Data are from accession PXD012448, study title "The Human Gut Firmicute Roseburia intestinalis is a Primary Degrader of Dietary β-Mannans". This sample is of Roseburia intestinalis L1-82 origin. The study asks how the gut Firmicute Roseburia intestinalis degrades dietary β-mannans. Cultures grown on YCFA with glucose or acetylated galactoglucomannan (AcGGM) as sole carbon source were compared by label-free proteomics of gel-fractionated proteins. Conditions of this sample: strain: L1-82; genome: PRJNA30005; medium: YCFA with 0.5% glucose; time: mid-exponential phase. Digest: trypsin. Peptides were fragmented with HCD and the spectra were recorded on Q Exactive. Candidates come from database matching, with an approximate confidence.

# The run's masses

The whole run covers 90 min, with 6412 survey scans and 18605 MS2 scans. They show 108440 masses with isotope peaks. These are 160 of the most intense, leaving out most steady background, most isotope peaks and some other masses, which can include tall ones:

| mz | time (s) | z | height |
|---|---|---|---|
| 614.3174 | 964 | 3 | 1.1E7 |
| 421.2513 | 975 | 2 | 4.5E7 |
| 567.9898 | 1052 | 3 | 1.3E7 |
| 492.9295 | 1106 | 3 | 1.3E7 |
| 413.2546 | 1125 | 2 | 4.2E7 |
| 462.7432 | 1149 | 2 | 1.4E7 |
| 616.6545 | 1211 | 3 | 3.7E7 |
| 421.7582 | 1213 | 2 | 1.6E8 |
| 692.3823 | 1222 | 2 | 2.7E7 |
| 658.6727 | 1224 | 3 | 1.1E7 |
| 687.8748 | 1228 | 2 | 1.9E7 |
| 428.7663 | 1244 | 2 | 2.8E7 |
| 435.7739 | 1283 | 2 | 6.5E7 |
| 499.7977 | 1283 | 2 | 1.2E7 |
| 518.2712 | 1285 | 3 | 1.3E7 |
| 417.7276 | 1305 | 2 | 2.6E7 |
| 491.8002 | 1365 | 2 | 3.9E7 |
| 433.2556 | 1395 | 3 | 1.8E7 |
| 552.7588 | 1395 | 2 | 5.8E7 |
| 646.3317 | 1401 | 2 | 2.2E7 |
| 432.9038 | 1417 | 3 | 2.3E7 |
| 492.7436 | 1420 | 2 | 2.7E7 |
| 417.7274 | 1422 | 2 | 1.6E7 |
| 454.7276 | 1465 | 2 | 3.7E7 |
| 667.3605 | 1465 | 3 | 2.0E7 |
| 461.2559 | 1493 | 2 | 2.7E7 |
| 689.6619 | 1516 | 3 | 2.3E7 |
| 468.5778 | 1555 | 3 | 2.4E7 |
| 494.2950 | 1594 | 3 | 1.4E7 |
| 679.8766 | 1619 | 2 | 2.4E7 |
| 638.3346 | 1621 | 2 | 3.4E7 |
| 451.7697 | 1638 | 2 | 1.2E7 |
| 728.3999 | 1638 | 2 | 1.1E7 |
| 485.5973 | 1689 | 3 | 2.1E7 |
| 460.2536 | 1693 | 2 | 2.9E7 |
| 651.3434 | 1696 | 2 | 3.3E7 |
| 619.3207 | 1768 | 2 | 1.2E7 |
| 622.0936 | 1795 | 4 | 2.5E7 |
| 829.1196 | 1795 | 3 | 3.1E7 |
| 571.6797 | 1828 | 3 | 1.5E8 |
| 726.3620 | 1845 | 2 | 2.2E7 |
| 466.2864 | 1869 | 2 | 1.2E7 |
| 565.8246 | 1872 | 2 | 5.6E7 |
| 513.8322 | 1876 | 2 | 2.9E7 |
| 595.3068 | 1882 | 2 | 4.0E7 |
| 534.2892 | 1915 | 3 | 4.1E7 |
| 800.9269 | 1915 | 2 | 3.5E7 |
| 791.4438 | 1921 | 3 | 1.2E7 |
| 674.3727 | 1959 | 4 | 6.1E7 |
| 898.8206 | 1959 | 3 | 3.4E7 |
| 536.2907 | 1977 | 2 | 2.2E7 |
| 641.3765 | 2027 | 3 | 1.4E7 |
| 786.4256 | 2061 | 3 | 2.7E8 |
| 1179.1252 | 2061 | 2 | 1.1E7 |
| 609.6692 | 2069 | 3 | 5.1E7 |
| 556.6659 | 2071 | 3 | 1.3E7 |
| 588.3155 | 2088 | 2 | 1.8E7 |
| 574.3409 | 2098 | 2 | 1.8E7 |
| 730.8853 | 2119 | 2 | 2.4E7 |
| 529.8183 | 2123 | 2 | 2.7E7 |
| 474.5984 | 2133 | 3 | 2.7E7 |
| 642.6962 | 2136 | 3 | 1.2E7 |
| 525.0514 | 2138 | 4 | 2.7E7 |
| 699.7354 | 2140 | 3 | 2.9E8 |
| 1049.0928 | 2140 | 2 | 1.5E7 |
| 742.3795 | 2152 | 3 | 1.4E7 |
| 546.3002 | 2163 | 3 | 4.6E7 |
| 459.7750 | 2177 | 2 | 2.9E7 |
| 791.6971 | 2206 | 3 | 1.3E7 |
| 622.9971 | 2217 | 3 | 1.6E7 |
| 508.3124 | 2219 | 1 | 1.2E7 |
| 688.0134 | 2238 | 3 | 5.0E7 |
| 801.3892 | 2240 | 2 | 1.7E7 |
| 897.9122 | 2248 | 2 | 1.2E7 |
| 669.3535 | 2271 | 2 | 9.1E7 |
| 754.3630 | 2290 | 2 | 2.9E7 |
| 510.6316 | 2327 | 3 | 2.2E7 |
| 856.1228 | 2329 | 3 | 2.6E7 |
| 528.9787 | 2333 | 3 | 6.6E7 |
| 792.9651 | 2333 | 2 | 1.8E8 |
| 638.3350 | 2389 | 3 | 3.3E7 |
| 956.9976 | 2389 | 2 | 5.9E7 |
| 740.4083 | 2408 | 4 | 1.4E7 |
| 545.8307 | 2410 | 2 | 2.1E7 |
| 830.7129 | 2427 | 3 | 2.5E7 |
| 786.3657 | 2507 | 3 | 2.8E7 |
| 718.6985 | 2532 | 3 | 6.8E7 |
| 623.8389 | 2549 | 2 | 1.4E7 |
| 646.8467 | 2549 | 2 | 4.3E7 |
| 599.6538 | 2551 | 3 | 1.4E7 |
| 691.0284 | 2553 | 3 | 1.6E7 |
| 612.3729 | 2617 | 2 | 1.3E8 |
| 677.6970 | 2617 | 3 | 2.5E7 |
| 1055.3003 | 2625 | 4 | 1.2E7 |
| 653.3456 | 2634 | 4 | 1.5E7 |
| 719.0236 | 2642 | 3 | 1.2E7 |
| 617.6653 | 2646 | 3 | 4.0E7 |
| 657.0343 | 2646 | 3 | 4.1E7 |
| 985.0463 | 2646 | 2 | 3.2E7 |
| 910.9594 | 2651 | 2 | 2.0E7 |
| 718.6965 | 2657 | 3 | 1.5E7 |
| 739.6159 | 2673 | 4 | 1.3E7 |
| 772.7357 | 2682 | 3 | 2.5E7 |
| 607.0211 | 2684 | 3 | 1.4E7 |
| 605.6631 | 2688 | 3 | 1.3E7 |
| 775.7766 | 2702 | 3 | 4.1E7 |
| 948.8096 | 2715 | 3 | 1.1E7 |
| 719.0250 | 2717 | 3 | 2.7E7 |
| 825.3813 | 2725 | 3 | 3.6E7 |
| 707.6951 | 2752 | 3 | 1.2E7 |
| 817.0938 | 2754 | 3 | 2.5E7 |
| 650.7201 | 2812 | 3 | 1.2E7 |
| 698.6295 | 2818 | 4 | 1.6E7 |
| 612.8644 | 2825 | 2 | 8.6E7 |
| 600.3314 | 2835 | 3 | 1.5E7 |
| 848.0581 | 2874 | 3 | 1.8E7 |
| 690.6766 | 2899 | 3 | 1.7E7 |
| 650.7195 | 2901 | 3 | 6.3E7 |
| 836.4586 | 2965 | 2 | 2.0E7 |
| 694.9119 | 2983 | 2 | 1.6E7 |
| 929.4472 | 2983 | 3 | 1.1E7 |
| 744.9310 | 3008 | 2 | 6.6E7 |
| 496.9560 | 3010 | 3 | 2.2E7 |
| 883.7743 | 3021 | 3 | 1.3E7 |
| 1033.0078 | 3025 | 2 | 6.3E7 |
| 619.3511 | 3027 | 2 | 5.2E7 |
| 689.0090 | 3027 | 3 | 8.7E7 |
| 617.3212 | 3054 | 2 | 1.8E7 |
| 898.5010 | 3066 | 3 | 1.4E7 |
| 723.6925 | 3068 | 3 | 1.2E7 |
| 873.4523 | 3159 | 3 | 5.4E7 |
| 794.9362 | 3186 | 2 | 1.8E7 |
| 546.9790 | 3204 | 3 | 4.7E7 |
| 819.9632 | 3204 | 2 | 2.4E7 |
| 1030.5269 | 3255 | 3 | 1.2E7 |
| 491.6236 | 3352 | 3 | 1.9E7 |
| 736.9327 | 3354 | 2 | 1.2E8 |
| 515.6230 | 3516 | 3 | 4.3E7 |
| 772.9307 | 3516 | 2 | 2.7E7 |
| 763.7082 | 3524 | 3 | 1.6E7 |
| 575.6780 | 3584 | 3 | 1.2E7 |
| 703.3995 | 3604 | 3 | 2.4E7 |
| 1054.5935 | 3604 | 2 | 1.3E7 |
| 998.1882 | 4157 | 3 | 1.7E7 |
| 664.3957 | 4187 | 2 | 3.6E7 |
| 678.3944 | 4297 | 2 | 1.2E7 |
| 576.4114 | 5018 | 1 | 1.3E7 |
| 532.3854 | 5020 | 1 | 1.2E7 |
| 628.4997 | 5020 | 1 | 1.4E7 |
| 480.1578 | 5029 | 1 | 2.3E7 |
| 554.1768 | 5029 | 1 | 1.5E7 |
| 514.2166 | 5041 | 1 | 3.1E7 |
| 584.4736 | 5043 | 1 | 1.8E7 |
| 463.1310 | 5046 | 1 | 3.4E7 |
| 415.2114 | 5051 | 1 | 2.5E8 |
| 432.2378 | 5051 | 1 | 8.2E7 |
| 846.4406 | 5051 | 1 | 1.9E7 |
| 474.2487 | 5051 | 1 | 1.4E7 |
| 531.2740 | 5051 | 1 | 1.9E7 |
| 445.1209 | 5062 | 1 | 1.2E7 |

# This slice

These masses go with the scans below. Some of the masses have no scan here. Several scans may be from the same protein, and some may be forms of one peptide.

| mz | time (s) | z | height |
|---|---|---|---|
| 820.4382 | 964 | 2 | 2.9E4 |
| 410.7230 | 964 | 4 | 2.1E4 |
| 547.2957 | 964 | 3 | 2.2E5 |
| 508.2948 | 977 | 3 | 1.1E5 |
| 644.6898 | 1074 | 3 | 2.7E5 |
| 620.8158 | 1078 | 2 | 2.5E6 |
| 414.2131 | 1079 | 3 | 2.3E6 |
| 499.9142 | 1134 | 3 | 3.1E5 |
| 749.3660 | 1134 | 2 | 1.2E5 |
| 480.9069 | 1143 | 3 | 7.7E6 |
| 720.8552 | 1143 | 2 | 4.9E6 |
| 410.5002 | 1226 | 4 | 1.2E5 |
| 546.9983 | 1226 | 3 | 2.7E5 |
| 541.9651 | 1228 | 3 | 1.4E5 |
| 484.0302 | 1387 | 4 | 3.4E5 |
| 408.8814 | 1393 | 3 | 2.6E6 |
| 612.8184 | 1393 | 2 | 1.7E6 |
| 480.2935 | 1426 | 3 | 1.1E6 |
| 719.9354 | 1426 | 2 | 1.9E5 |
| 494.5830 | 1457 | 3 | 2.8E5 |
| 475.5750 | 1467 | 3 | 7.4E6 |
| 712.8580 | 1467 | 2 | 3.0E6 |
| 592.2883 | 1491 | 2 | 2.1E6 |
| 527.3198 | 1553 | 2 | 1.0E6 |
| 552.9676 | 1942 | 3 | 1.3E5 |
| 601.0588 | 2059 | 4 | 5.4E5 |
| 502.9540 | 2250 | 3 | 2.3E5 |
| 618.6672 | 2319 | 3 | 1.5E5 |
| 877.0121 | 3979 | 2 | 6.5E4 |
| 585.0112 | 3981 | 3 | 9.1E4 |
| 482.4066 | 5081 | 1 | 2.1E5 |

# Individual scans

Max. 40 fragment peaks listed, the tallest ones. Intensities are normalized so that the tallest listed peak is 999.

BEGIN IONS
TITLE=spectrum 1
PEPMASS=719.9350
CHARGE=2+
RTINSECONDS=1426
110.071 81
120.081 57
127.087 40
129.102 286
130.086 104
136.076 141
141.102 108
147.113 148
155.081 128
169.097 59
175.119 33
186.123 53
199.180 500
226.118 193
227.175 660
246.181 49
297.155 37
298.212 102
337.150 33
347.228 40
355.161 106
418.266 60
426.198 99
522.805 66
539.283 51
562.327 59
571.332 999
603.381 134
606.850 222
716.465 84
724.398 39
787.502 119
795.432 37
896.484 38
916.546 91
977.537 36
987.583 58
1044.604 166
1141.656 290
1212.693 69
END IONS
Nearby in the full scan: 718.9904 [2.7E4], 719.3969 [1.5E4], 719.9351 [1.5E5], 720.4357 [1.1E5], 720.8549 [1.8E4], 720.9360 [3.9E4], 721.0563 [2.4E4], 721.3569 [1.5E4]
Sequence: LLAPGAEAIK[Carbamidomethyl]ATVK (confidence 90%)
Peaks accounted for: 127.087 = internal PG-CO, 129.102 = y1-H2O, 130.086 = y1-NH3, 141.102 = internal AP-CO, 147.113 = y1, 155.081 = internal PG, 169.097 = internal AP, 199.180 = a2, 226.118 = internal APG, 227.175 = b2, 246.181 = y2, 297.155 = internal APGA, 298.212 = b3, 347.228 = y3, 355.161 = internal PGAE, 418.266 = y4, 426.198 = internal PGAEA, 522.805 = y10++, 539.283 = internal PGAEAI, 562.327 = y11-H2O++, 571.332 = y11++, 603.381 = y5, 606.850 = y12++, 716.465 = y6, 787.502 = y7, 916.546 = y8, 987.583 = y9, 1044.604 = y10, 1141.656 = y11, 1212.693 = y12

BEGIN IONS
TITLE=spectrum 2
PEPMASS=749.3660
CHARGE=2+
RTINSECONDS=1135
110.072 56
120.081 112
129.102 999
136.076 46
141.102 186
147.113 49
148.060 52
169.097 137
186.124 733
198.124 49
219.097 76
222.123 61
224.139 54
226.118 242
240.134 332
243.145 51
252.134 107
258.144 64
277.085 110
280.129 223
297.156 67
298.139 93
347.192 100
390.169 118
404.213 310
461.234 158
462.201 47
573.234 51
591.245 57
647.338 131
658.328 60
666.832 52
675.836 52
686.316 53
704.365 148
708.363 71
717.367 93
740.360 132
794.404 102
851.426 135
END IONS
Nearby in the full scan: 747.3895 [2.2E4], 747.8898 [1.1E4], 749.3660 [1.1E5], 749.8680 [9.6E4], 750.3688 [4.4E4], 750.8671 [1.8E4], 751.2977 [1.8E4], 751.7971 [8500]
Sequence: [Carbamidomethyl]-EKM[Oxidation]ELFGSVGKAE (confidence 50%); else EK[Carbamidomethyl]M[Oxidation]ELFGSVGKAE (confidence 20%)
These differ only in where the modification sits.
Peaks accounted for (best match): 120.081 = imm. F, 148.060 = y1, 219.097 = y2, 297.156 = b2-H2O, 298.139 = b2-NH3, 347.192 = y3, 390.169 = internal M[Oxidation]EL, 404.213 = y4, 462.201 = b3, 573.234 = b4-H2O, 591.245 = b4, 647.338 = y7, 666.832 = b12-H2O++, 675.836 = b12++, 686.316 = b5-H2O, 717.367 = p-CH4SO++, 740.360 = p-H2O++, 794.404 = y8

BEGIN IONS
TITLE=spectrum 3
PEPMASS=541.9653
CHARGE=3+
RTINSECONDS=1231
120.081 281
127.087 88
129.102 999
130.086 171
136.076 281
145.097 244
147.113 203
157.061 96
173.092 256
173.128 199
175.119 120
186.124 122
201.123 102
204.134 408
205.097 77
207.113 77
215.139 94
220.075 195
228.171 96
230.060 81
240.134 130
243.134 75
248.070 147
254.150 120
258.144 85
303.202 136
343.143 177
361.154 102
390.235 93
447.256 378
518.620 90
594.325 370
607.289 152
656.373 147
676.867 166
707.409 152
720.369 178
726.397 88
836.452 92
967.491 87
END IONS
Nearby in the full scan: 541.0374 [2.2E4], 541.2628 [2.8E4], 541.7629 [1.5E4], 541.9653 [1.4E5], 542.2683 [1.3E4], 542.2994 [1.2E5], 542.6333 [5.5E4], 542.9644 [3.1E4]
Sequence: ATVKEKMELFGSVGK (confidence 99%)
Peaks accounted for: 120.081 = imm. F, 129.102 = y1-H2O, 130.086 = y1-NH3, 145.097 = a2, 147.113 = y1, 173.092 = b2, 173.128 = internal TV-CO, 186.124 = y2-H2O, 201.123 = internal TV, 204.134 = y2, 205.097 = internal FG, 215.139 = internal EL-CO, 228.171 = internal VK, 240.134 = internal KE-H2O, 243.134 = internal EL, 254.150 = b3-H2O, 258.144 = internal KE, 303.202 = y3, 390.235 = y4, 447.256 = y5, 594.325 = y6, 676.867 = y12++, 707.409 = y7, 726.397 = y13++, 836.452 = y8, 967.491 = y9

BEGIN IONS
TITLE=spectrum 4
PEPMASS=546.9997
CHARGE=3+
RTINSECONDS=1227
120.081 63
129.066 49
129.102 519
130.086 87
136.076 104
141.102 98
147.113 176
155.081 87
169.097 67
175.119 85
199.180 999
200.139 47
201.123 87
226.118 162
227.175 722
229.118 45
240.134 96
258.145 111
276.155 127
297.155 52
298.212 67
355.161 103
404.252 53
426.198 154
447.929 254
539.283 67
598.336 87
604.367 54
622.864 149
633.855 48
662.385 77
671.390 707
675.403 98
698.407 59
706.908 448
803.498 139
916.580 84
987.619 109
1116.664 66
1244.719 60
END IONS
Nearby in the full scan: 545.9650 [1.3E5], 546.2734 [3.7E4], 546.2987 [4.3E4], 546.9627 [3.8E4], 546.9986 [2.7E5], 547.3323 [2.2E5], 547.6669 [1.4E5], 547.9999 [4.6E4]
Compared with scan 1, the neutral mass is about 200.12 Da heavier. The peaks in common include scan 1's b2, b3 and y1. Shifted by that mass: that scan's y5 to 803.498 (y7 here), y6 to 916.580 (y8 here), y7 to 987.619 (y9 here), y8 to 1116.664 (y10 here), y10 to 1244.719 (y12 here).
Sequence: LLAPGAEAIKATVKEK (confidence 99%)
Peaks accounted for: 129.066 = internal GA, 129.102 = y1-H2O, 130.086 = y1-NH3, 141.102 = internal AP-CO, 147.113 = y1, 155.081 = internal PG, 169.097 = internal AP, 199.180 = a2, 200.139 = internal KA, 201.123 = internal TV, 226.118 = internal APG, 227.175 = b2, 258.145 = y2-H2O, 276.155 = y2, 297.155 = internal APGA, 298.212 = b3, 355.161 = internal PGAE, 404.252 = y3, 426.198 = internal PGAEA, 447.929 = y13+++, 539.283 = internal PGAEAI, 604.367 = y5, 622.864 = y12++, 662.385 = y13-H2O++, 671.390 = y13++, 675.403 = y6, 706.908 = y14++, 803.498 = y7, 916.580 = y8, 987.619 = y9, 1116.664 = y10, 1244.719 = y12

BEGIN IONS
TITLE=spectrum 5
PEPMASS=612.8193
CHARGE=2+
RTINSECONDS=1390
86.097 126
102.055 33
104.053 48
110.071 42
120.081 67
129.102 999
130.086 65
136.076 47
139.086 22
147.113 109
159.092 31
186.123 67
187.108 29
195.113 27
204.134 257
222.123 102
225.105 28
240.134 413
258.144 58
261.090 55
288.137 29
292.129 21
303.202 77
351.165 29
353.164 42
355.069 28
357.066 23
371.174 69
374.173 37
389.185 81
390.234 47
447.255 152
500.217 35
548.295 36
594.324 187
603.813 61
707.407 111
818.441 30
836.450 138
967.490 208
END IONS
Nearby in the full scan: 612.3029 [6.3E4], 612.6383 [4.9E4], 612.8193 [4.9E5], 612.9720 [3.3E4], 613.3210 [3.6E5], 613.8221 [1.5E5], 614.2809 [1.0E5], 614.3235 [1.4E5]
Against scan 3, the neutral mass is about 399.25 Da lighter. Recurring here: that scan's y2, y3, y4, y5, y6, y7, y8 and y9.
Sequence: EKMELFGSVGK (confidence 99%)
Peaks accounted for: 86.097 = imm. L/I, 102.055 = a1, 104.053 = imm. M, 120.081 = imm. F, 129.102 = y1-H2O, 130.086 = y1-NH3, 147.113 = y1, 186.123 = y2-H2O, 187.108 = y2-NH3, 204.134 = y2, 240.134 = b2-H2O, 258.144 = b2, 261.090 = internal ME, 292.129 = internal FGS, 303.202 = y3, 371.174 = b3-H2O, 374.173 = internal MEL, 389.185 = b3, 390.234 = y4, 447.255 = y5, 500.217 = b4-H2O, 548.295 = y10++, 594.324 = y6, 603.813 = p-H2O++, 707.407 = y7, 818.441 = y8-H2O, 836.450 = y8, 967.490 = y9

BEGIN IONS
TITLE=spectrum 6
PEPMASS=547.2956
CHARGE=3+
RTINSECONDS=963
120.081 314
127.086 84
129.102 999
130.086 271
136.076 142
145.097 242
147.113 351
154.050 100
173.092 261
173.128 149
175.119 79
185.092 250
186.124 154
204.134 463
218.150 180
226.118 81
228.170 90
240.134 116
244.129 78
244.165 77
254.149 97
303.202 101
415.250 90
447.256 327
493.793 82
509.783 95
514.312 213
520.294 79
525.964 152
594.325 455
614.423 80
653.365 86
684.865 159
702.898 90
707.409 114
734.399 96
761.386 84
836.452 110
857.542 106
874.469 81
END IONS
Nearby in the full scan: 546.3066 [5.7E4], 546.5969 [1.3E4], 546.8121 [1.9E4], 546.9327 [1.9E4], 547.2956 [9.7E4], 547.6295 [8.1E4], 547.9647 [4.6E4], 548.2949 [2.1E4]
Compared with scan 3, this peptide measures about 15.99 Da heavier. Recurring here: that scan's b2, y1, y2, y3, y5, y6, y7 and y8. Shifted by that mass, divided by the ion's charge: scan 3's y12++ to 684.865, y13++ to 734.399.
Sequence: ATVKEKM[Oxidation]ELFGSVGK (confidence 99%)
Peaks accounted for: 120.081 = imm. F, 129.102 = y1-H2O, 130.086 = y1-NH3, 145.097 = a2, 147.113 = y1, 173.092 = b2, 186.124 = y2-H2O, 204.134 = y2, 226.118 = internal GSV-H2O, 228.170 = internal VK, 244.129 = internal GSV, 244.165 = a3, 254.149 = b3-H2O, 303.202 = y3, 447.256 = y5, 525.964 = p-CH4SO+++, 594.325 = y6, 684.865 = y12++, 707.409 = y7, 734.399 = y13++, 836.452 = y8

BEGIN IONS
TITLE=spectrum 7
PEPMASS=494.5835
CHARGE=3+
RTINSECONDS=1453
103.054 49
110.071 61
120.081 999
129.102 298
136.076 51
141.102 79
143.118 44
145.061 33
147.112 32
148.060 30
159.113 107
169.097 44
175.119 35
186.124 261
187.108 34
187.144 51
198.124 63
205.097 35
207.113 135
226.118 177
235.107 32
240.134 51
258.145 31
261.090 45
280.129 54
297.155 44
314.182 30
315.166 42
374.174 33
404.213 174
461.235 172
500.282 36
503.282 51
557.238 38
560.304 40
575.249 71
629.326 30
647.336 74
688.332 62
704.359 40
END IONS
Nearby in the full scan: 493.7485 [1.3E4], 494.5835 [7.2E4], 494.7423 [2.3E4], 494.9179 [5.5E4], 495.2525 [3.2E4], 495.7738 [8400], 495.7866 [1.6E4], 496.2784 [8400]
Sequence: [Carbamidomethyl]-EKMELFGSVGKAE (confidence 45%); else EK[Carbamidomethyl]MELFGSVGKAE (confidence 20%)
These differ only in where the modification sits.
Peaks accounted for (best match): 120.081 = imm. F, 145.061 = internal GS, 148.060 = y1, 159.113 = internal SV-CO, 169.097 = internal SV-H2O, 186.124 = internal GK, 187.108 = internal SV, 205.097 = internal FG, 261.090 = internal ME, 297.155 = b2-H2O, 315.166 = b2, 374.174 = internal MEL, 404.213 = y4, 503.282 = y5, 557.238 = b4-H2O, 575.249 = b4, 629.326 = y7-H2O, 647.336 = y7, 688.332 = b5

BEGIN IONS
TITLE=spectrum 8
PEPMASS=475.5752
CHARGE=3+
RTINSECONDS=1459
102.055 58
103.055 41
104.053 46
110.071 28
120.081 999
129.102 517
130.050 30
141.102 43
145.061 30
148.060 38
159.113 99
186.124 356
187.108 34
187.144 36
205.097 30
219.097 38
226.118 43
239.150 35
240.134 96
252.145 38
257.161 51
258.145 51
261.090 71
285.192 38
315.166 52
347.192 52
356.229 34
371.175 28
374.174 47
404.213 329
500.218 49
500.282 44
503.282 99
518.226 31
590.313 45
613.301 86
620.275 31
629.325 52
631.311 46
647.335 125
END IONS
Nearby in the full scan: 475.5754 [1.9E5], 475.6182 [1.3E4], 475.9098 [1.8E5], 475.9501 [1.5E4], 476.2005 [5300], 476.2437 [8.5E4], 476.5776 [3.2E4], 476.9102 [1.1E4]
Against scan 5, this peptide measures about 200.08 Da heavier. Shared peaks include that scan's b2. Moved by the same mass: scan 5's y1 to 347.192 (y3 here), y2 to 404.213 (y4 here), y3 to 503.282 (y5 here), y4 to 590.313 (y6 here), y5 to 647.335 (y7 here).
Sequence: EKMELFGSVGKAE (confidence 99%)
Peaks accounted for: 102.055 = a1, 104.053 = imm. M, 120.081 = imm. F, 130.050 = y1-H2O, 145.061 = internal GS, 148.060 = y1, 159.113 = internal SV-CO, 186.124 = internal GK, 187.108 = internal SV, 205.097 = internal FG, 219.097 = y2, 240.134 = b2-H2O, 252.145 = y5++, 257.161 = internal GKA, 258.145 = b2, 261.090 = internal ME, 285.192 = internal VGK, 315.166 = y7-H2O++, 347.192 = y3, 356.229 = internal VGKA, 371.175 = b3-H2O, 374.174 = internal MEL, 404.213 = y4, 500.218 = b4-H2O, 503.282 = y5, 518.226 = b4, 590.313 = y6, 613.301 = b5-H2O, 629.325 = y7-H2O, 631.311 = b5, 647.335 = y7

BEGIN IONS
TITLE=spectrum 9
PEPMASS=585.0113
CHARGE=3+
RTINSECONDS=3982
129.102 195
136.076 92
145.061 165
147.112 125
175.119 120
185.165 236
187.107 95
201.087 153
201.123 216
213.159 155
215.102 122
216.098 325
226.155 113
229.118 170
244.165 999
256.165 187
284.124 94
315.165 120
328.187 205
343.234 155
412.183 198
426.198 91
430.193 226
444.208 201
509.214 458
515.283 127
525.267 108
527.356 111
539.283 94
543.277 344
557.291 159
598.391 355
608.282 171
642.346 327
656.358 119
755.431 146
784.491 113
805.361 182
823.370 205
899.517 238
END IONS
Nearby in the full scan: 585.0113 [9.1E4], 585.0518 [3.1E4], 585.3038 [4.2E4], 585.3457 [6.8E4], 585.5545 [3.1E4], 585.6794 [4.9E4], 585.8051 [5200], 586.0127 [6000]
Sequence: SGAVDIVIVDSVAALVPK (confidence 99%)
Peaks accounted for: 129.102 = y1-H2O, 145.061 = b2, 147.112 = y1, 185.165 = internal IV-CO, 187.107 = internal SV, 201.123 = internal DI-CO, 213.159 = internal IV, 215.102 = internal VD, 216.098 = b3, 226.155 = y2-H2O, 229.118 = internal DI, 244.165 = y2, 256.165 = internal AAL, 315.165 = b4, 328.187 = internal VDI, 343.234 = y3, 412.183 = b5-H2O, 430.193 = b5, 515.283 = a6, 525.267 = b6-H2O, 527.356 = y5, 543.277 = b6, 598.391 = y6, 642.346 = b7, 755.431 = b8, 784.491 = y8, 899.517 = y9

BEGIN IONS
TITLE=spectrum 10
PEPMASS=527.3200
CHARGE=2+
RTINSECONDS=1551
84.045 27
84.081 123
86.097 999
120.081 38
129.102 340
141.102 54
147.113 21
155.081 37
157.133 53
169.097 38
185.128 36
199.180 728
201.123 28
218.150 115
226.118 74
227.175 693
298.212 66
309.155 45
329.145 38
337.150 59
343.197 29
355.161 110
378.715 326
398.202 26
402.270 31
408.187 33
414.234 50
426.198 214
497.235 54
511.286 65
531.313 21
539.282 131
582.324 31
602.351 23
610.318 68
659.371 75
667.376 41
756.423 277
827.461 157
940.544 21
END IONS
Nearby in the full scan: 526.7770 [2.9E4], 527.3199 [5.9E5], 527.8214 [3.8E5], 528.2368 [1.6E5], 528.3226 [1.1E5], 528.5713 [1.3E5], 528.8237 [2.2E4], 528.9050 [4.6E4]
Compared with scan 1, this peptide measures about 385.23 Da lighter. Shared peaks include that scan's b2 and b3. Shifted by that mass: that scan's y5 to 218.150 (y2 here), y7 to 402.270 (y4 here), y8 to 531.313 (y5 here), y9 to 602.351 (y6 here), y10 to 659.371 (y7 here).
Sequence: LLAPGAEAIKA (confidence 99%)
Peaks accounted for: 84.045 = imm. E-H2O, 84.081 = imm. K-NH3, 86.097 = imm. L/I, 141.102 = internal AP-CO, 155.081 = internal PG, 157.133 = internal LA-CO, 169.097 = internal AP, 185.128 = internal LA, 199.180 = a2, 201.123 = y2-NH3, 218.150 = y2, 226.118 = internal APG, 227.175 = b2, 298.212 = b3, 329.145 = internal GAEA, 355.161 = internal PGAE, 378.715 = y8++, 402.270 = y4, 414.234 = y9++, 426.198 = internal PGAEA, 531.313 = y5, 539.282 = internal PGAEAI, 602.351 = y6, 659.371 = y7, 756.423 = y8, 827.461 = y9, 940.544 = y10

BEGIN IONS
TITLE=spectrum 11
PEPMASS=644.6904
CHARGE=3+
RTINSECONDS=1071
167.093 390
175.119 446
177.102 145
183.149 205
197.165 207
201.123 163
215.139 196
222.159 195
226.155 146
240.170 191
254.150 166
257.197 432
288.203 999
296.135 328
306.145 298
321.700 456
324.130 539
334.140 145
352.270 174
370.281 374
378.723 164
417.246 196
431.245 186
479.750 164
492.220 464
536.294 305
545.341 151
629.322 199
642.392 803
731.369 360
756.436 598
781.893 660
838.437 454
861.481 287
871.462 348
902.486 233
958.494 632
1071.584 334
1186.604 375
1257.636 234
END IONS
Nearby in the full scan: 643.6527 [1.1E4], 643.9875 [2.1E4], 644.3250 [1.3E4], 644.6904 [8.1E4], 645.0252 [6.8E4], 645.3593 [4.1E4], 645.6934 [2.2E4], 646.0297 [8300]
Sequence: VPVTVSLDM[Oxidation]LDRDALIR picked at isotope +3 (confidence 25%); else M[Oxidation]VPIESVVNKFPRMIR (confidence 5%)
More than one peptide fits the precursor and some of the fragments.
Peaks accounted for (best match): 175.119 = y1, 288.203 = y2, 958.494 = b9, 1071.584 = b10, 1186.604 = b11

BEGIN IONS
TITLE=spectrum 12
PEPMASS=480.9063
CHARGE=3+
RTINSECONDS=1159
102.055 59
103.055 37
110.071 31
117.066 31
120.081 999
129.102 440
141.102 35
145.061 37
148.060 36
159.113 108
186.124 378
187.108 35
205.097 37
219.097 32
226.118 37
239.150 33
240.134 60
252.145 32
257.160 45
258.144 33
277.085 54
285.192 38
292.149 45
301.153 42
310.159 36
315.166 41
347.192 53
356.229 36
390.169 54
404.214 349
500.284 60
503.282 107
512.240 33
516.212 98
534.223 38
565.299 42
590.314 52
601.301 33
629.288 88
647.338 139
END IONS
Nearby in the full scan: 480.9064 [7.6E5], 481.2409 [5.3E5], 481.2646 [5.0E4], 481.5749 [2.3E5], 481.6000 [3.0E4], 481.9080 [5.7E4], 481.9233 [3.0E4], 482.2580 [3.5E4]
Relative to scan 8, this peptide measures about 15.99 Da heavier. Shared peaks include scan 8's y1, y2, y3, y4, y5, y5++, y6 and y7. Shifted by that mass: scan 8's b4 to 534.223.
Sequence: EKM[Oxidation]ELFGSVGKAE (confidence 99%)
Peaks accounted for: 102.055 = a1, 117.066 = internal GS-CO, 120.081 = imm. F, 145.061 = internal GS, 148.060 = y1, 159.113 = internal SV-CO, 186.124 = internal GK, 187.108 = internal SV, 205.097 = internal FG, 219.097 = y2, 240.134 = b2-H2O, 252.145 = y5++, 257.160 = internal GKA, 258.144 = b2, 277.085 = internal M[Oxidation]E, 285.192 = internal VGK, 301.153 = internal GSVG, 315.166 = y7-H2O++, 347.192 = y3, 356.229 = internal VGKA, 390.169 = internal M[Oxidation]EL, 404.214 = y4, 503.282 = y5, 516.212 = b4-H2O, 534.223 = b4, 590.314 = y6, 647.338 = y7

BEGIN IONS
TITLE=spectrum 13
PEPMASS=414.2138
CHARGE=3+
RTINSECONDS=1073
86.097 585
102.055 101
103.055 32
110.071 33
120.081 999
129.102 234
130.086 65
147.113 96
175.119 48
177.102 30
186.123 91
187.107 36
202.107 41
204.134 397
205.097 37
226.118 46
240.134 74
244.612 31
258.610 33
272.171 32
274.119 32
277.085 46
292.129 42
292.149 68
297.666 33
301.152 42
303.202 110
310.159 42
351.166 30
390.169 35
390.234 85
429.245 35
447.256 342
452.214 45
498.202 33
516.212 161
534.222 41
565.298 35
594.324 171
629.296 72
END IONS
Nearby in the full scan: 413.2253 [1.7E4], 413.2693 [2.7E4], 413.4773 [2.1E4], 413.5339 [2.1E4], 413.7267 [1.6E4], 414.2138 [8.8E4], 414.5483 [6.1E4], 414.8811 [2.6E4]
Against scan 5, the neutral mass is about 16.00 Da heavier. Recurring here: scan 5's y1, y2, y3, y4, y5 and y6.
Sequence: EKM[Oxidation]ELFGSVGK (confidence 99%)
Peaks accounted for: 86.097 = imm. L/I, 102.055 = a1, 120.081 = imm. F, 129.102 = y1-H2O, 130.086 = y1-NH3, 147.113 = y1, 177.102 = internal FG-CO, 186.123 = y2-H2O, 187.107 = y2-NH3, 204.134 = y2, 205.097 = internal FG, 240.134 = b2-H2O, 258.610 = b4-H2O++, 274.119 = internal FGS-H2O, 277.085 = internal M[Oxidation]E, 292.129 = internal FGS, 297.666 = y6++, 301.152 = internal GSVG, 303.202 = y3, 390.169 = internal M[Oxidation]EL, 390.234 = y4, 429.245 = y5-H2O, 447.256 = y5, 516.212 = b4-H2O, 534.222 = b4, 594.324 = y6, 629.296 = b5-H2O

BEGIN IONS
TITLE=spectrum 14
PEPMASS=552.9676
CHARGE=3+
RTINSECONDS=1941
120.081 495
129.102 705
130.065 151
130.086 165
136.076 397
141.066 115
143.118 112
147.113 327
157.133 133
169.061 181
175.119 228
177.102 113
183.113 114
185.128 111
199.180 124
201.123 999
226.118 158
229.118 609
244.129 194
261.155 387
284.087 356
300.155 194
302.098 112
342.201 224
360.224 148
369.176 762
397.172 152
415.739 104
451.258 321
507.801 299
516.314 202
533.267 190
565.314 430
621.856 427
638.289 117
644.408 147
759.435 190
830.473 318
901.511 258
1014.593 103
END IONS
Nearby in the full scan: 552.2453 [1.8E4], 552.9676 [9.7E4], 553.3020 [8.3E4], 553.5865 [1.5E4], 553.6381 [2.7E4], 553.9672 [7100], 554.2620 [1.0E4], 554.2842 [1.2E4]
Sequence: EGDILDLAADKGVVNK (confidence 99%)
Peaks accounted for: 129.102 = y1-H2O, 130.086 = y1-NH3, 147.113 = y1, 157.133 = internal LA-CO, 169.061 = b2-H2O, 185.128 = internal LA, 201.123 = internal DI-CO, 229.118 = internal DI, 244.129 = y2-NH3, 261.155 = y2, 284.087 = b3-H2O, 300.155 = internal DLA, 302.098 = b3, 342.201 = internal DIL, 360.224 = y3, 397.172 = b4-H2O, 415.739 = y8++, 451.258 = y9++, 507.801 = y10++, 516.314 = y5, 565.314 = y11++, 621.856 = y12++, 644.408 = y6, 759.435 = y7, 830.473 = y8, 901.511 = y9, 1014.593 = y10

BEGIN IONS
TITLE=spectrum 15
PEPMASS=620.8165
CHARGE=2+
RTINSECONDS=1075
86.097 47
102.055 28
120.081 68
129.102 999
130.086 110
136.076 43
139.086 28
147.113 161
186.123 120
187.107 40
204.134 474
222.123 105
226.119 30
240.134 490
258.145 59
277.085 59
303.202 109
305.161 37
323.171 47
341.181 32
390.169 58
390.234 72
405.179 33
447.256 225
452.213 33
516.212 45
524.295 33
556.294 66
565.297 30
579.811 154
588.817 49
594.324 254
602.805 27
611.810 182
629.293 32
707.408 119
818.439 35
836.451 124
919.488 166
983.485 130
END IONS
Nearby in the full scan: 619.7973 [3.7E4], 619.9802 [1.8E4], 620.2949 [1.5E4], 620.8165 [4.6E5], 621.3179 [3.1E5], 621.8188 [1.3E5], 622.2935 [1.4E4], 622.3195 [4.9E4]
The same neutral mass as scan 13, at another charge and at about the same time. Shared peaks include scan 13's y1, y2, y3, y4, y5 and y6.
Sequence: EKM[Oxidation]ELFGSVGK (confidence 99%)
Peaks accounted for: 86.097 = imm. L/I, 102.055 = a1, 120.081 = imm. F, 129.102 = y1-H2O, 130.086 = y1-NH3, 147.113 = y1, 186.123 = y2-H2O, 187.107 = y2-NH3, 204.134 = y2, 240.134 = b2-H2O, 258.145 = b2, 277.085 = internal M[Oxidation]E, 303.202 = y3, 341.181 = b3-CH4SO, 390.169 = internal M[Oxidation]EL, 390.234 = y4, 405.179 = b3, 447.256 = y5, 516.212 = b4-H2O, 524.295 = y10-CH4SO++, 556.294 = y10++, 588.817 = p-CH4SO++, 594.324 = y6, 611.810 = p-H2O++, 629.293 = b5-H2O, 707.408 = y7, 818.439 = y8-H2O, 836.451 = y8, 919.488 = y9-CH4SO, 983.485 = y9

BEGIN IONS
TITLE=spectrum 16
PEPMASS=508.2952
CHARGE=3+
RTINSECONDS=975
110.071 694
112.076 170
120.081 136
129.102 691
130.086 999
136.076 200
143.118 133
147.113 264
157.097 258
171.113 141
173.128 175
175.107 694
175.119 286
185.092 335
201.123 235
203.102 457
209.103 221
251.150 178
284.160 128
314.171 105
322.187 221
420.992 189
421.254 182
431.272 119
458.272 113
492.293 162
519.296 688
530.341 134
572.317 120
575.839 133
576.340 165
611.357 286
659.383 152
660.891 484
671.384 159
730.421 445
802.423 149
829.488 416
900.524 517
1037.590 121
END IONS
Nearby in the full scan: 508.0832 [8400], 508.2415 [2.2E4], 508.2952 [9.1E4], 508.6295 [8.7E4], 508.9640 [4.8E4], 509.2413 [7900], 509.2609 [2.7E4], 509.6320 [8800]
Sequence: TTVALHAVAEVQKR (confidence 99%)
Peaks accounted for: 110.071 = imm. H, 143.118 = internal VA-CO, 171.113 = internal VA, 173.128 = internal TV-CO, 175.107 = a2, 175.119 = y1, 185.092 = b2-H2O, 201.123 = internal TV, 203.102 = b2, 209.103 = internal HA, 251.150 = internal LH, 284.160 = b3-H2O, 322.187 = internal ALH, 421.254 = internal VALH, 431.272 = y3, 519.296 = y9++, 530.341 = y4, 575.839 = y10++, 576.340 = y10++ M+1, 611.357 = y11++, 659.383 = y5, 660.891 = y12++, 730.421 = y6, 829.488 = y7, 900.524 = y8, 1037.590 = y9

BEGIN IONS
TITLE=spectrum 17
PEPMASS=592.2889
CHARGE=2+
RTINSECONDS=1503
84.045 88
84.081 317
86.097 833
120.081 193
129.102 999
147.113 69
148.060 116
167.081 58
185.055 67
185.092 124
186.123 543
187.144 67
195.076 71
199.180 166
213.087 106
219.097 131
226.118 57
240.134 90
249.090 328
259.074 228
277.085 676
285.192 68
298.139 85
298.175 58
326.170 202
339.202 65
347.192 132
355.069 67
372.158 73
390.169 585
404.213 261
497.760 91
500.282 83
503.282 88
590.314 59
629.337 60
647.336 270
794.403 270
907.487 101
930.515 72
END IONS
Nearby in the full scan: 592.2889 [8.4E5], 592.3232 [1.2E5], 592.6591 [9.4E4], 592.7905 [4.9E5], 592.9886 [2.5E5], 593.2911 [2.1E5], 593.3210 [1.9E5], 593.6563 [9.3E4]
Relative to scan 12, the neutral mass is about 257.13 Da lighter. Shared peaks include scan 12's y1, y2, y3, y4, y5, y6 and y7. Shifted by that mass: scan 12's b4 to 277.085 (b2 here).
Sequence: M[Oxidation]ELFGSVGKAE (confidence 99%)
Peaks accounted for: 84.045 = imm. E-H2O, 84.081 = imm. K-NH3, 86.097 = imm. L/I, 120.081 = imm. F, 148.060 = y1, 186.123 = internal GK, 213.087 = b2-CH4SO, 219.097 = y2, 249.090 = a2, 259.074 = b2-H2O, 277.085 = b2, 285.192 = internal VGK, 326.170 = b3-CH4SO, 347.192 = y3, 372.158 = b3-H2O, 390.169 = b3, 404.213 = y4, 503.282 = y5, 590.314 = y6, 647.336 = y7, 794.403 = y8, 907.487 = y9

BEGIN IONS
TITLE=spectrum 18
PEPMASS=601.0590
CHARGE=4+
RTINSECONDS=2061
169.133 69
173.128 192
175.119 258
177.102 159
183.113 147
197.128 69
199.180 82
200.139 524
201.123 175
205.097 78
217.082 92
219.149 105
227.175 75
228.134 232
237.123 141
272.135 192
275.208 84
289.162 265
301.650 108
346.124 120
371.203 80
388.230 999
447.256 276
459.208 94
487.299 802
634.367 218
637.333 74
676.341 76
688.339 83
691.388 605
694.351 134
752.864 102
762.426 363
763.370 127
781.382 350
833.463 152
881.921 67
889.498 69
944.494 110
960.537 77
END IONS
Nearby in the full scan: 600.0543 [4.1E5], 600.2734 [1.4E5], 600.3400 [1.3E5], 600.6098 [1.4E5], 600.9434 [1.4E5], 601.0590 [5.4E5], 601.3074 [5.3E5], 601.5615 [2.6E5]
Sequence: none found

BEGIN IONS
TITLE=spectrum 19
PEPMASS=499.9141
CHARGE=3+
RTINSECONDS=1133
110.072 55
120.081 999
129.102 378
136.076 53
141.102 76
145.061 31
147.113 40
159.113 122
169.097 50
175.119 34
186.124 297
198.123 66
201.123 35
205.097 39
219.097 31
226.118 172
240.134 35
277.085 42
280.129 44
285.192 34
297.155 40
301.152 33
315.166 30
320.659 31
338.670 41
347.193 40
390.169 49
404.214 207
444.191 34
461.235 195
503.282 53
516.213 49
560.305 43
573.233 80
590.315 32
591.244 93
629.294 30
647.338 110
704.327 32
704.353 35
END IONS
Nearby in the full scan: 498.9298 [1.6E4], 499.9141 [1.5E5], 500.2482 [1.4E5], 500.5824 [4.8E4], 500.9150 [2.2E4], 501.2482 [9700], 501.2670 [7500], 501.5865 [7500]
Against scan 12, the neutral mass is about 57.02 Da heavier. The peaks in common include that scan's y2, y3, y4, y5, y6 and y7. Moved by the same mass: scan 12's b2 to 315.166, b4 to 591.244.
Sequence: [Carbamidomethyl]-EKM[Oxidation]ELFGSVGKAE (confidence 55%); else EK[Carbamidomethyl]M[Oxidation]ELFGSVGKAE (confidence 20%)
These differ only in where the modification sits.
Peaks accounted for (best match): 120.081 = imm. F, 145.061 = internal GS, 186.124 = internal GK, 205.097 = internal FG, 219.097 = y2, 277.085 = internal M[Oxidation]E, 285.192 = internal VGK, 297.155 = b2-H2O, 301.152 = internal GSVG, 315.166 = b2, 347.193 = y3, 390.169 = internal M[Oxidation]EL, 404.214 = y4, 444.191 = b3-H2O, 503.282 = y5, 573.233 = b4-H2O, 590.315 = y6, 591.244 = b4, 647.338 = y7, 704.327 = b5

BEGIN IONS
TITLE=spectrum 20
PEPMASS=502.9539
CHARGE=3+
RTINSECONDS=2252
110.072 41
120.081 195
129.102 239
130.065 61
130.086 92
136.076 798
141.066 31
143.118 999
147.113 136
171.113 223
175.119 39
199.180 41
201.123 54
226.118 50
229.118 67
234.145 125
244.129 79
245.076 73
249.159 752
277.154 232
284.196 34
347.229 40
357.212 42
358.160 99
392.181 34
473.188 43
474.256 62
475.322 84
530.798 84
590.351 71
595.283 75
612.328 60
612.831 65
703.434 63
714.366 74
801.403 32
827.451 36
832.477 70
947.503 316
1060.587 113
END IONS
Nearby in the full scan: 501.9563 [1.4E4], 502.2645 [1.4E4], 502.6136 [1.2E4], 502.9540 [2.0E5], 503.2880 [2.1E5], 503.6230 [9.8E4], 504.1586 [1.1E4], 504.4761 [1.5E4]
Sequence: GIIYIDEIDKISK (confidence 99%)
Peaks accounted for: 129.102 = y1-H2O, 130.086 = y1-NH3, 136.076 = imm. Y, 143.118 = a2, 147.113 = y1, 171.113 = b2, 201.123 = internal IS, 229.118 = internal ID, 234.145 = y2, 244.129 = internal DK, 245.076 = internal DE, 249.159 = internal IY-CO, 277.154 = internal IY, 284.196 = b3, 347.229 = y3, 357.212 = internal IDK, 358.160 = internal IDE, 392.181 = internal YID, 473.188 = internal DEID, 474.256 = y8++, 475.322 = y4, 530.798 = y9++, 590.351 = y5, 612.328 = y10++, 612.831 = y10++ M+1, 703.434 = y6, 832.477 = y7, 947.503 = y8, 1060.587 = y9

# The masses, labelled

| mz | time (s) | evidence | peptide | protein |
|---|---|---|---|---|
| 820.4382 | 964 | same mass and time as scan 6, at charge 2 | ATVKEKM[Oxidation]ELFGSVGK | fba |
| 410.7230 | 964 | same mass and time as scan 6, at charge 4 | ATVKEKM[Oxidation]ELFGSVGK | fba |
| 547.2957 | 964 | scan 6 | ATVKEKM[Oxidation]ELFGSVGK | fba |
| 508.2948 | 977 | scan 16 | TTVALHAVAEVQKR | recA |
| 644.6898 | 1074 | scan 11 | VPVTVSLDM[Oxidation]LDRDALIR picked at isotope +3 (only a guess) | ATP-dependent Clp protease ATP-binding subunit ClpX (A0A173TBC7), if the peptide is right |
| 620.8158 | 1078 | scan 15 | EKM[Oxidation]ELFGSVGK | fba |
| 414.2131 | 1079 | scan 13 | EKM[Oxidation]ELFGSVGK | fba |
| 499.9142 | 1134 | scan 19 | [Carbamidomethyl]-EKM[Oxidation]ELFGSVGKAE (uncertain) | fba, if the peptide is right |
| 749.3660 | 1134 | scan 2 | [Carbamidomethyl]-EKM[Oxidation]ELFGSVGKAE (only a guess) | fba, if the peptide is right |
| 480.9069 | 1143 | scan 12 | EKM[Oxidation]ELFGSVGKAE | fba |
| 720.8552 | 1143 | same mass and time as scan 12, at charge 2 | EKM[Oxidation]ELFGSVGKAE | fba |
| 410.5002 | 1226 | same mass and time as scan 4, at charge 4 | LLAPGAEAIKATVKEK | fba |
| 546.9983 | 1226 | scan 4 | LLAPGAEAIKATVKEK | fba |
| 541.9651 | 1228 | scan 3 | ATVKEKMELFGSVGK | fba |
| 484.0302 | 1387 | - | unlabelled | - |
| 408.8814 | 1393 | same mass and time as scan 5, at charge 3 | EKMELFGSVGK | fba |
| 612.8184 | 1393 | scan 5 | EKMELFGSVGK | fba |
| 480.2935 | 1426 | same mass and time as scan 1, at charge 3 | LLAPGAEAIK[Carbamidomethyl]ATVK | fba |
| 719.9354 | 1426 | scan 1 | LLAPGAEAIK[Carbamidomethyl]ATVK | fba |
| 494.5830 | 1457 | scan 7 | [Carbamidomethyl]-EKMELFGSVGKAE (only a guess) | fba, if the peptide is right |
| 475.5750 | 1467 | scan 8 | EKMELFGSVGKAE | fba |
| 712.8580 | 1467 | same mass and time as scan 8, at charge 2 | EKMELFGSVGKAE | fba |
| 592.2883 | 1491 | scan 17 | M[Oxidation]ELFGSVGKAE | fba |
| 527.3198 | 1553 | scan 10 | LLAPGAEAIKA | fba |
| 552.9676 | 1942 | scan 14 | EGDILDLAADKGVVNK | recA |
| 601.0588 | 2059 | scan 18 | unlabelled | - |
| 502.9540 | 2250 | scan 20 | GIIYIDEIDKISK | ATP-dependent Clp protease ATP-binding subunit ClpX (A0A173TBC7) |
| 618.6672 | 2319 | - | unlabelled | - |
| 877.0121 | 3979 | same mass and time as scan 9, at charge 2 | SGAVDIVIVDSVAALVPK | recA |
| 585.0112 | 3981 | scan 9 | SGAVDIVIVDSVAALVPK | recA |
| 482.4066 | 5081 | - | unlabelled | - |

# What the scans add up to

- Scans 1, 3, 4, 5, 6, 8, 10, 12, 13, 15 and 17: 7 peptides of Fructose-1,6-bisphosphate aldolase, class II (fba, C7G5D8). These scans cover residues 262-288 of its 288 residues. Scans 2, 7 and 19 may belong here too.
- Scans 9, 14 and 16: 3 peptides of Protein RecA (recA, C7GC99). These scans cover residues 85-98, 147-164 and 283-298 of its 387 residues.